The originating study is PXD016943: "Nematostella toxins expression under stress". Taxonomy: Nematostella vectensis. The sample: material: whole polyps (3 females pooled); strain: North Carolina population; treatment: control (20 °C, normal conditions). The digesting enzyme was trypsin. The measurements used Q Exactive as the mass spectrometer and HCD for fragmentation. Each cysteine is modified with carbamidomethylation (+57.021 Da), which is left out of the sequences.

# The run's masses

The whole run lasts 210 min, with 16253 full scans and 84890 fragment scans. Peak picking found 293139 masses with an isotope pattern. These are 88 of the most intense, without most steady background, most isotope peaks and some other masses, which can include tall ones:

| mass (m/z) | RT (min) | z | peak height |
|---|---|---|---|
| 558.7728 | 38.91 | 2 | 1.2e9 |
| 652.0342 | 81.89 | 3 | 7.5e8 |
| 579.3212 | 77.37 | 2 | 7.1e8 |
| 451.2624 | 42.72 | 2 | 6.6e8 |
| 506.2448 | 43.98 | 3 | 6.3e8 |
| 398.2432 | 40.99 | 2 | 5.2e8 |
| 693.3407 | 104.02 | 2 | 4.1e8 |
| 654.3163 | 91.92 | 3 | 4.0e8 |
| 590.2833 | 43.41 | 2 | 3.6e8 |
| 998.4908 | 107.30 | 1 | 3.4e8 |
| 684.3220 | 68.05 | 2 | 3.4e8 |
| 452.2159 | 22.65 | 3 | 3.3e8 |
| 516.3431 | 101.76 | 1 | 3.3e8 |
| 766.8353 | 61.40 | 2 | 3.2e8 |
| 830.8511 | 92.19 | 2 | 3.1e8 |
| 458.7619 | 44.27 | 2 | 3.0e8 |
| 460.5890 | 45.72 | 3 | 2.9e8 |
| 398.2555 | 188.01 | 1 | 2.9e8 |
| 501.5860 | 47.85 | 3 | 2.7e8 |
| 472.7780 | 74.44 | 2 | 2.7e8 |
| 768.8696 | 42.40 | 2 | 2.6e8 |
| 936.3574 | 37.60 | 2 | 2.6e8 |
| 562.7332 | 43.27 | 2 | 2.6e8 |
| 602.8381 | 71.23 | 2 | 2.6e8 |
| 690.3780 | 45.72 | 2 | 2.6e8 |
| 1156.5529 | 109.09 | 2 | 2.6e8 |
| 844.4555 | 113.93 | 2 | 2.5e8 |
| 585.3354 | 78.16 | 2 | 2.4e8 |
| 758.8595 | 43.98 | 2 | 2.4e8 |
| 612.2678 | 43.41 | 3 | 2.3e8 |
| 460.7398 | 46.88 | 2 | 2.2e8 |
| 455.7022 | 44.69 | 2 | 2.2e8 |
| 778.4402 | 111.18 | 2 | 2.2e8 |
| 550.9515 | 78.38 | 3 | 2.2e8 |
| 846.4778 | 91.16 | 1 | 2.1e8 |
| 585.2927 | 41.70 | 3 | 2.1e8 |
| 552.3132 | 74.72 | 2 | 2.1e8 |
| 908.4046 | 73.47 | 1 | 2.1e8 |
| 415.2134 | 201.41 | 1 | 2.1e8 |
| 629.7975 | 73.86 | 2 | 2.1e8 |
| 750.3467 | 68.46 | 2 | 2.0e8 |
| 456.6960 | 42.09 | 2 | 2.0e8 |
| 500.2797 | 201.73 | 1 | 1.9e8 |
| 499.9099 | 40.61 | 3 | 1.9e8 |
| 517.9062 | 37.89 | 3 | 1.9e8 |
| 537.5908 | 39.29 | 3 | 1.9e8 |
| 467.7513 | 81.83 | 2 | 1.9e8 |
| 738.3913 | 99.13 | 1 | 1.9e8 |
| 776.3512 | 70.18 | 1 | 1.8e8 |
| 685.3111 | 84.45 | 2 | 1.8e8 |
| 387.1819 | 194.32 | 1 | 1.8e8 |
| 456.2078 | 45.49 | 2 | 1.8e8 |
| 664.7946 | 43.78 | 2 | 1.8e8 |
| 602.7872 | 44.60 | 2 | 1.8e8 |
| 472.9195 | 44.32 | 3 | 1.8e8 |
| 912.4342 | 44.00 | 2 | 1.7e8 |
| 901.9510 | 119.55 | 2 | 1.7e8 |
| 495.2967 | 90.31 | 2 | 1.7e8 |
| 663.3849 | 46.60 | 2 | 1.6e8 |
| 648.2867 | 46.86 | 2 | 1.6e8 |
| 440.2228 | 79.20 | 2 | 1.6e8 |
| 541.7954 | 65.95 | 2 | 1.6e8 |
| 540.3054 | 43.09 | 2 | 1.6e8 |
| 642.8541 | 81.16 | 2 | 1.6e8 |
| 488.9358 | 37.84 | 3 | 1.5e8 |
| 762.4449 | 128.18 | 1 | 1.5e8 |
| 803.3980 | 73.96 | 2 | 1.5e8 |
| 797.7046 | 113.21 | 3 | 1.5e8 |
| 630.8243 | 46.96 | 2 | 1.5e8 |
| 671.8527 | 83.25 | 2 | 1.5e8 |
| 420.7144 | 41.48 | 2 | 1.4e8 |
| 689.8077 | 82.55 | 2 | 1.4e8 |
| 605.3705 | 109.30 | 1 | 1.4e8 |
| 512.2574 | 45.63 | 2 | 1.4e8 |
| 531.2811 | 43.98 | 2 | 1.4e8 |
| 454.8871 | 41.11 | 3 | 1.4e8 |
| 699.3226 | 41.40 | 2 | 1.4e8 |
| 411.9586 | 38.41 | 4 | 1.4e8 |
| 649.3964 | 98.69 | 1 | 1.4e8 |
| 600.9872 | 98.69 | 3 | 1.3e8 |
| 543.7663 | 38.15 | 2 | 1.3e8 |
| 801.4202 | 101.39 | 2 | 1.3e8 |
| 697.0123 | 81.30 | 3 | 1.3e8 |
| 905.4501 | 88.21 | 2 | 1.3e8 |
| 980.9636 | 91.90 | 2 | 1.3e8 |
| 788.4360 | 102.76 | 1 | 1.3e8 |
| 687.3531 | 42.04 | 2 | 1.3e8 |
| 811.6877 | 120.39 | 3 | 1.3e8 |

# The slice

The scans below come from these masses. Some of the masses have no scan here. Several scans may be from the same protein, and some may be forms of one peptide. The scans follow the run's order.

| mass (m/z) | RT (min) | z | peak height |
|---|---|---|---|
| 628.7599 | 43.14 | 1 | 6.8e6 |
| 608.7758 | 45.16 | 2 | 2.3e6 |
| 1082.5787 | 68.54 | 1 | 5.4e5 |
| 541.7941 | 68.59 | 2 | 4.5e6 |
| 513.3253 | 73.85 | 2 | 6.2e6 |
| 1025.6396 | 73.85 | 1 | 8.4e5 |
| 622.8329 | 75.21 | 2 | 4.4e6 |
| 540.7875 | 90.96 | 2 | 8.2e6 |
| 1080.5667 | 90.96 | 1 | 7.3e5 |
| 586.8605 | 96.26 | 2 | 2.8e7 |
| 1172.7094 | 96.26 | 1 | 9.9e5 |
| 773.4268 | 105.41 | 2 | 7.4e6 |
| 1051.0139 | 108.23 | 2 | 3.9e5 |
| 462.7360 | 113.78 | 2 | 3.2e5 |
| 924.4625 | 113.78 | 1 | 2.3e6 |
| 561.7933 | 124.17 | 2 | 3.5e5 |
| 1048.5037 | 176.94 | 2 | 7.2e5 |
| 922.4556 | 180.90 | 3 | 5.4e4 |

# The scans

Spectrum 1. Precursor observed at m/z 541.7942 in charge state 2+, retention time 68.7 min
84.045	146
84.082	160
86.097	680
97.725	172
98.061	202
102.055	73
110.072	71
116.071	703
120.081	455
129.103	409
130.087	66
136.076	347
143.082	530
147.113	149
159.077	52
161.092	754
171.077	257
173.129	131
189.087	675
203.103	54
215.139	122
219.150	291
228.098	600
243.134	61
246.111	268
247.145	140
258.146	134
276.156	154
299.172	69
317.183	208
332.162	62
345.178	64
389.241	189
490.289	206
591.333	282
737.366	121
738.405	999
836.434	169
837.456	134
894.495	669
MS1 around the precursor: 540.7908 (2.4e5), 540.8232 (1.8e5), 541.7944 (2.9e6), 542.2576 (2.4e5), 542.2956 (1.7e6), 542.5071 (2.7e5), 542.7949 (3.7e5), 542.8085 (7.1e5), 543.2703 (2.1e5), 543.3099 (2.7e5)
ID: STGVFTTLEK (0.99)
From: Glyceraldehyde-3-phosphate dehydrogenase (NEMVEDRAFT_v1g243086, A7S5Y2)
Peak assignments: 147.113: y1, 276.156: y2, 389.241: y3, 490.289: y4, 591.333: y5, 738.405: y6, 894.495: y8, 189.087: b2, 246.111: b3, 345.178: b4, 129.103: y1-H2O, 130.087: y1-NH3, 258.146: y2-H2O, 171.077: b2-H2O, 228.098: b3-H2O, 161.092: a2, 317.183: a4, 159.077: int(TG), 203.103: int(TT), 215.139: int(TL), 219.150: int(VF-CO), 243.134: int(LE), 247.145: int(VF), 84.045: immonium E-H2O, 84.082: immonium K-NH3, 86.097: immonium L/I, 102.055: immonium E, 120.081: immonium F

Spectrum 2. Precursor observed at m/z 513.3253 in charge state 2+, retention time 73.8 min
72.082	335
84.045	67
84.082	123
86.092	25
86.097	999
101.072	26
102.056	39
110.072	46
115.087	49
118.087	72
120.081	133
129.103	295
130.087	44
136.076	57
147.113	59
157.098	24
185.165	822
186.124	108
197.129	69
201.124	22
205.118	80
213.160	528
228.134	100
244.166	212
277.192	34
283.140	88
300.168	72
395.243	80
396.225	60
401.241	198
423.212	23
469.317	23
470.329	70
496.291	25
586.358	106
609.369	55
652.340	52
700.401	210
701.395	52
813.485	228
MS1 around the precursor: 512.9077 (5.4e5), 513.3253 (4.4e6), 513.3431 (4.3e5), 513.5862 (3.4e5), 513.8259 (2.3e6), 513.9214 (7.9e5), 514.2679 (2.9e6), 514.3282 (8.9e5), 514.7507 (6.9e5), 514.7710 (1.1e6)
ID: LVINGKPVSV (0.99)
From: Glyceraldehyde-3-phosphate dehydrogenase (NEMVEDRAFT_v1g243086, A7S5Y2)
Peak assignments: 118.087: y1, 205.118: y2, 401.241: y4, 586.358: y6, 700.401: y7, 813.485: y8, 213.160: b2, 185.165: a2, 186.124: int(GK), 197.129: int(PV), 228.134: int(IN), 300.168: int(NGK), 72.082: immonium V, 84.082: immonium K-NH3, 86.097: immonium L/I

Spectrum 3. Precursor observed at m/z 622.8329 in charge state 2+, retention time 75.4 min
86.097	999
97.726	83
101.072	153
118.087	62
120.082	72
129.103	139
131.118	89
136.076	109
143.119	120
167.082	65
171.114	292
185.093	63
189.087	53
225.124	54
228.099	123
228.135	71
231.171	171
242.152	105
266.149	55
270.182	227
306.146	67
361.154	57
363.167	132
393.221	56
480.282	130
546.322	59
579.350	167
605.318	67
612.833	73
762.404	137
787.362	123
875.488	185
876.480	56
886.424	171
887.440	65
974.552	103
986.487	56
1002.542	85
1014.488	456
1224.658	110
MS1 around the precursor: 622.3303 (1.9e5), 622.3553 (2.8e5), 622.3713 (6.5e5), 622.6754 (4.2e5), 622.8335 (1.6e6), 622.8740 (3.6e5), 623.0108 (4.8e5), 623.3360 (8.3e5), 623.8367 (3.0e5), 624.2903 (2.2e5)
ID: ASLERDDVQIV (0.75) / other (0.25)
From: Glyceraldehyde-3-phosphate dehydrogenase (NEMVEDRAFT_v1g243086, A7S5Y2), if the peptide is right
Peak assignments: 118.087: y1, 231.171: y2, 787.362: b7, 886.424: b8, 1014.488: b9, 986.487: a9, 86.097: immonium L/I, 101.072: immonium Q

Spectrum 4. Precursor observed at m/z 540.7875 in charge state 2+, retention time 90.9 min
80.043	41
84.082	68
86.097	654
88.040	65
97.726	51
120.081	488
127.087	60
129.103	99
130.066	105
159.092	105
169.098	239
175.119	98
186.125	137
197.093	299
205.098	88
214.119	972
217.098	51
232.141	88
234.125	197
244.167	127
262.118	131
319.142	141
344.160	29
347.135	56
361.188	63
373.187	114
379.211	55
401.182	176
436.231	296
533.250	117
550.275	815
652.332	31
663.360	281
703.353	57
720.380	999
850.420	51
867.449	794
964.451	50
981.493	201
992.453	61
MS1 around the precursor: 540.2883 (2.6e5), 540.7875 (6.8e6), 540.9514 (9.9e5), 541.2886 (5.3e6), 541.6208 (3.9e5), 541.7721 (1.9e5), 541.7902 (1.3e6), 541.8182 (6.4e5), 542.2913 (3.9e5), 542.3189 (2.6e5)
ID: VNFGINGFGR (0.99)
From: Glyceraldehyde-3-phosphate dehydrogenase (NEMVEDRAFT_v1g243086, A7S5Y2)
Peak assignments: 175.119: y1, 232.141: y2, 379.211: y3, 436.231: y4, 550.275: y5, 663.360: y6, 720.380: y7, 867.449: y8, 981.493: y9, 214.119: b2, 361.188: b3, 533.250: y5-NH3, 703.353: y7-NH3, 850.420: y8-NH3, 197.093: b2-NH3, 344.160: b3-NH3, 401.182: b4-NH3, 186.125: a2, 205.098: int(FG), 234.125: int(NF-CO), 262.118: int(NF), 319.142: int(NFG), 86.097: immonium L/I, 120.081: immonium F

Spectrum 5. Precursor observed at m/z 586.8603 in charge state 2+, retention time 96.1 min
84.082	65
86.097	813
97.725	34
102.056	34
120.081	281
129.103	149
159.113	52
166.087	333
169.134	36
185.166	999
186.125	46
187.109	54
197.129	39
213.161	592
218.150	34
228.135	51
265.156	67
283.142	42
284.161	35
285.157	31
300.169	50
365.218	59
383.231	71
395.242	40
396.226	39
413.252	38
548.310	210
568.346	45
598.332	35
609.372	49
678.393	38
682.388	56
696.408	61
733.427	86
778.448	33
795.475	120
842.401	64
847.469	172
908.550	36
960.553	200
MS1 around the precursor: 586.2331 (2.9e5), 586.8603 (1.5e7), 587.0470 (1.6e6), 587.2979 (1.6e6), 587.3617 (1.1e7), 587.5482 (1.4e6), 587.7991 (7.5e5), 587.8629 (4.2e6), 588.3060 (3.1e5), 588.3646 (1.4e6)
Relative to scan 2, this peptide measures about 147.07 Da heavier. Shared peaks include scan 2's b2. Shifted by that mass: scan 2's y1 to 265.156 (y2 here), y4 to 548.310 (y5 here), y6 to 733.427 (y7 here), y7 to 847.469 (y8 here), y8 to 960.553 (y9 here).
ID: LVINGKPVSVF (0.99)
From: Glyceraldehyde-3-phosphate dehydrogenase (NEMVEDRAFT_v1g243086, A7S5Y2)
Peak assignments: 166.087: y1, 265.156: y2, 548.310: y5, 733.427: y7, 847.469: y8, 960.553: y9, 213.161: b2, 185.166: a2, 159.113: int(VS-CO), 169.134: int(PV-CO), 186.125: int(GK), 187.109: int(VS), 197.129: int(PV), 228.135: int(IN), 284.161: int(PVS), 285.157: int(ING), 300.169: int(NGK), 383.231: int(PVSV), 413.252: int(INGK), 84.082: immonium K-NH3, 86.097: immonium L/I, 120.081: immonium F

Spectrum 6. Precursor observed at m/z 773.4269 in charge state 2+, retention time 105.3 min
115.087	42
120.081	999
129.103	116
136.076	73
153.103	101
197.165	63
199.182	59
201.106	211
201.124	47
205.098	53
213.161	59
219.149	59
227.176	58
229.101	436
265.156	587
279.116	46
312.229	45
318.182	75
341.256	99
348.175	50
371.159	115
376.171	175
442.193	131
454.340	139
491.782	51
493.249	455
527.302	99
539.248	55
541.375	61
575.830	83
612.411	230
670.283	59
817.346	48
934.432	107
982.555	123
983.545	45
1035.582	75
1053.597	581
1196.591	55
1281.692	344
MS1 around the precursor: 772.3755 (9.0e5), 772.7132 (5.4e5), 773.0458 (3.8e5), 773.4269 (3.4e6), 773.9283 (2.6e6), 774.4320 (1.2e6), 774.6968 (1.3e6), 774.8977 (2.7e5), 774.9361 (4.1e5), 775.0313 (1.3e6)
ID: KVIISAPSADAPMFV (0.99)
From: Glyceraldehyde-3-phosphate dehydrogenase (NEMVEDRAFT_v1g243086, A7S5Y2)
Peak assignments: 265.156: y2, 493.249: y4, 934.432: y9, 341.256: b3, 454.340: b4, 541.375: b5, 612.411: b6, 982.555: b10, 491.782: b10^2, 1053.597: b11, 527.302: b11^2, 575.830: b12^2, 1281.692: b13, 1035.582: b11-H2O, 199.182: int(II-CO), 201.106: int(PM-CO), 201.124: int(IS), 213.161: int(VI), 227.176: int(II), 229.101: int(PM), 279.116: int(MF), 371.159: int(PSAD), 376.171: int(PMF), 442.193: int(PSADA), 539.248: int(PSADAP), 120.081: immonium F

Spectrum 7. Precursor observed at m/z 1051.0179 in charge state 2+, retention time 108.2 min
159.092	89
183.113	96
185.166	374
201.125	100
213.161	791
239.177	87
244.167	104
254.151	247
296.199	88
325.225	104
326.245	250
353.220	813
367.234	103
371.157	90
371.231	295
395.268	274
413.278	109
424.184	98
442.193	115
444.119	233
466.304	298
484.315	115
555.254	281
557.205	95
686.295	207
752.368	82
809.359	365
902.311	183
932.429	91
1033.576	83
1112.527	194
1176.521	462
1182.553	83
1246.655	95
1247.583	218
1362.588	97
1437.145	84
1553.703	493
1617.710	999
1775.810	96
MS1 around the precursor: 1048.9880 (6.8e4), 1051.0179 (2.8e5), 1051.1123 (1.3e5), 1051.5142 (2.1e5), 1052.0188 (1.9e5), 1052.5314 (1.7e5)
ID: VIISAPSADAPM(ox)FVMGVNHE (0.75) / VIISAPSADAP(ox)MFVMGVNHE (0.15)
From: Glyceraldehyde-3-phosphate dehydrogenase (NEMVEDRAFT_v1g243086, A7S5Y2)
Peak assignments, taking the likeliest candidate: 555.254: y5, 686.295: y6, 932.429: y8, 1176.521: y10, 1362.588: y12, 1617.710: y15, 809.359: y15^2, 213.161: b2, 326.245: b3, 413.278: b4, 484.315: b5, 1112.527: y10-CH4SO, 1553.703: y15-CH4SO, 395.268: b4-H2O, 466.304: b5-H2O, 185.166: a2, 183.113: int(IS-H2O), 201.125: int(IS), 371.157: int(PSAD), 442.193: int(PSADA)

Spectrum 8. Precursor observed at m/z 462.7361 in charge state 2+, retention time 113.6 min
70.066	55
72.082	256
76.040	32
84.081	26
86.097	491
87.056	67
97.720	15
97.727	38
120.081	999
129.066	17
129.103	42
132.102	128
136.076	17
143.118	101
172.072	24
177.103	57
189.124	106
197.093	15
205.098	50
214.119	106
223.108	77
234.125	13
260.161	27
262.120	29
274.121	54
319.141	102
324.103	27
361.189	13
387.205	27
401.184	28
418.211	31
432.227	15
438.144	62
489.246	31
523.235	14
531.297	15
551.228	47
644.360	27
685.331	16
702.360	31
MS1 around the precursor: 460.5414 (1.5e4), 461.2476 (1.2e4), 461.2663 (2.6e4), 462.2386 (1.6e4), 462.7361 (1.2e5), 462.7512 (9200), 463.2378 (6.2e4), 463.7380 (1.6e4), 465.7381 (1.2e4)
Against scan 4, this peptide measures about 156.10 Da lighter. The peaks in common include that scan's b2 and b3. Moved by the same mass: scan 4's y2 to 76.040 (y1 here), y3 to 223.108 (y2 here).
ID: VNFGINGFG (0.85) / other (0.15)
From: Glyceraldehyde-3-phosphate dehydrogenase (NEMVEDRAFT_v1g243086, A7S5Y2)
Peak assignments: 76.040: y1, 223.108: y2, 214.119: b2, 361.189: b3, 418.211: b4, 531.297: b5, 702.360: b7, 205.098: y2-H2O, 262.120: y3-H2O, 197.093: b2-NH3, 401.184: b4-NH3, 685.331: b7-NH3, 172.072: int(NG), 319.141: int(NFG), 432.227: int(NFGI), 72.082: immonium V, 86.097: immonium L/I, 87.056: immonium N, 120.081: immonium F

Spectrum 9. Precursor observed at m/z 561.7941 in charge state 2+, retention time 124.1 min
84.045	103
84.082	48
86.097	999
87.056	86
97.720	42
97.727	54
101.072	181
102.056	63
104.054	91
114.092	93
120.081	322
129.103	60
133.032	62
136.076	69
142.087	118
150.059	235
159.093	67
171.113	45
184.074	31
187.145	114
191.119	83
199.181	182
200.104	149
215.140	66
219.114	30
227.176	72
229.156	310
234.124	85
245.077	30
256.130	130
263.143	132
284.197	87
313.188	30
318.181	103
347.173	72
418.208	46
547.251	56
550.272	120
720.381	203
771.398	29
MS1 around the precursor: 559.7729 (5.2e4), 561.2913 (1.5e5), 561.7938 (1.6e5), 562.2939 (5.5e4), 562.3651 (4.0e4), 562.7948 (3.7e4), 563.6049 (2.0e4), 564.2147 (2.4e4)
Relative to scan 4, the neutral mass is about 42.01 Da heavier. Recurring here: scan 4's y5 and y7. Moved by the same mass: that scan's b2 to 256.130.
ID: (ac)-VNFGINGFGR (0.90)
From: Glyceraldehyde-3-phosphate dehydrogenase (NEMVEDRAFT_v1g243086, A7S5Y2)
Peak assignments: 550.272: y5, 720.381: y7, 142.087: b1, 256.130: b2, 114.092: a1, 171.113: int(GI), 318.181: int(FGI), 86.097: immonium L/I, 87.056: immonium N, 120.081: immonium F

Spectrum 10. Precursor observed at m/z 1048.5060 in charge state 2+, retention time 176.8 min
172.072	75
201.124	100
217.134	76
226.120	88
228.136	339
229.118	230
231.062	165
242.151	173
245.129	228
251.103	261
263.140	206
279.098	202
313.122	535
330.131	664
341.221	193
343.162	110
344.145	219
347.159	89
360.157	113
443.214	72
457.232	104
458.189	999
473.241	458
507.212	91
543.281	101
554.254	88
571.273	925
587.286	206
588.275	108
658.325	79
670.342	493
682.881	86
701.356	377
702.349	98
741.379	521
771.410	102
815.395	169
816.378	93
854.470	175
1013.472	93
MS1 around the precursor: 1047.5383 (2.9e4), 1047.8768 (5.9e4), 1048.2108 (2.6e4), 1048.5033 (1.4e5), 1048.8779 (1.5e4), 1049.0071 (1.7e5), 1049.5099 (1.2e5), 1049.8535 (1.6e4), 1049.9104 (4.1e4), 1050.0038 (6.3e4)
ID: DDVQIVAINDPFIDLDYM (0.99)
From: Glyceraldehyde-3-phosphate dehydrogenase (NEMVEDRAFT_v1g243086, A7S5Y2)
Peak assignments: 313.122: y2, 1013.472: y8, 231.062: b2, 330.131: b3, 458.189: b4, 571.273: b5, 670.342: b6, 741.379: b7, 854.470: b8, 543.281: a5, 201.124: int(ID-CO), 217.134: int(PF-CO), 228.136: int(VQ), 229.118: int(ID), 242.151: int(QI), 245.129: int(PF), 251.103: int(DY-CO), 279.098: int(DY), 341.221: int(VQI), 343.162: int(DVQ), 344.145: int(DLD), 360.157: int(DPF), 457.232: int(IDLD), 473.241: int(DPFI), 507.212: int(DLDY), 701.356: int(PFIDLD)

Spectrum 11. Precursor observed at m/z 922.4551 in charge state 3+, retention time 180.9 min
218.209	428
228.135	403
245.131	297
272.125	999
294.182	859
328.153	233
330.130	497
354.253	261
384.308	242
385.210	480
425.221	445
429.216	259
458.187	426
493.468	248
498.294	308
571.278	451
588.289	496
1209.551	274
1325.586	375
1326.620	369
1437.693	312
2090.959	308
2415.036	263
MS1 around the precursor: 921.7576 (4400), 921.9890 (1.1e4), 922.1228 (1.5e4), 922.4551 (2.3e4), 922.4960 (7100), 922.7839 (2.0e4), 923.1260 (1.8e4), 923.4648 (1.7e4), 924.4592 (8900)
ID: DDVQIVAINDPFIDLDYMVYMFK selected as M+1 (0.90)
From: Glyceraldehyde-3-phosphate dehydrogenase (NEMVEDRAFT_v1g243086, A7S5Y2)
Peak assignments: 294.182: y2, 425.221: y3, 588.289: y4, 1209.551: y9, 1437.693: y11, 330.130: b3, 458.187: b4, 571.278: b5, 228.135: int(VQ), 245.131: int(PF)

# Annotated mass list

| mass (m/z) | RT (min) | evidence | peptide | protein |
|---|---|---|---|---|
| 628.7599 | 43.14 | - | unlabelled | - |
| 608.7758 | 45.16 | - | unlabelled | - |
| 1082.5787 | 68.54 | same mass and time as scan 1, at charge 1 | STGVFTTLEK | Glyceraldehyde-3-phosphate dehydrogenase (A7S5Y2) |
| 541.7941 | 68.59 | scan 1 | STGVFTTLEK | Glyceraldehyde-3-phosphate dehydrogenase (A7S5Y2) |
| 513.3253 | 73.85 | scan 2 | LVINGKPVSV | Glyceraldehyde-3-phosphate dehydrogenase (A7S5Y2) |
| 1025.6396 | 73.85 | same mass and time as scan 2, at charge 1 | LVINGKPVSV | Glyceraldehyde-3-phosphate dehydrogenase (A7S5Y2) |
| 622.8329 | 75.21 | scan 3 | ASLERDDVQIV (uncertain) | Glyceraldehyde-3-phosphate dehydrogenase (A7S5Y2), if the peptide is right |
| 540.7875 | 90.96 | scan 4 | VNFGINGFGR | Glyceraldehyde-3-phosphate dehydrogenase (A7S5Y2) |
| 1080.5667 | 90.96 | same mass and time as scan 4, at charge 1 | VNFGINGFGR | Glyceraldehyde-3-phosphate dehydrogenase (A7S5Y2) |
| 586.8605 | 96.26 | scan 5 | LVINGKPVSVF | Glyceraldehyde-3-phosphate dehydrogenase (A7S5Y2) |
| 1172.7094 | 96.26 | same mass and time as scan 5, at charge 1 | LVINGKPVSVF | Glyceraldehyde-3-phosphate dehydrogenase (A7S5Y2) |
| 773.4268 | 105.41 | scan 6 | KVIISAPSADAPMFV | Glyceraldehyde-3-phosphate dehydrogenase (A7S5Y2) |
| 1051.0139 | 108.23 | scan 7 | VIISAPSADAPM(ox)FVMGVNHE (site uncertain) | Glyceraldehyde-3-phosphate dehydrogenase (A7S5Y2) |
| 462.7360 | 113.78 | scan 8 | VNFGINGFG | Glyceraldehyde-3-phosphate dehydrogenase (A7S5Y2) |
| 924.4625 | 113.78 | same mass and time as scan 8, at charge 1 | VNFGINGFG | Glyceraldehyde-3-phosphate dehydrogenase (A7S5Y2) |
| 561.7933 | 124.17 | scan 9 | (ac)-VNFGINGFGR | Glyceraldehyde-3-phosphate dehydrogenase (A7S5Y2) |
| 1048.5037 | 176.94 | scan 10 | DDVQIVAINDPFIDLDYM | Glyceraldehyde-3-phosphate dehydrogenase (A7S5Y2) |
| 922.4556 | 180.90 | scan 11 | DDVQIVAINDPFIDLDYMVYMFK selected as M+1 | Glyceraldehyde-3-phosphate dehydrogenase (A7S5Y2) |

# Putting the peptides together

- Scans 1, 2, 4, 5, 6, 7, 8, 9, 10 and 11: 9 peptides of Glyceraldehyde-3-phosphate dehydrogenase (NEMVEDRAFT_v1g243086, A7S5Y2). These scans cover residues 2-11, 24-46, 65-75, 96-105 and 116-136 of its 334 residues. Scan 3 may belong here too.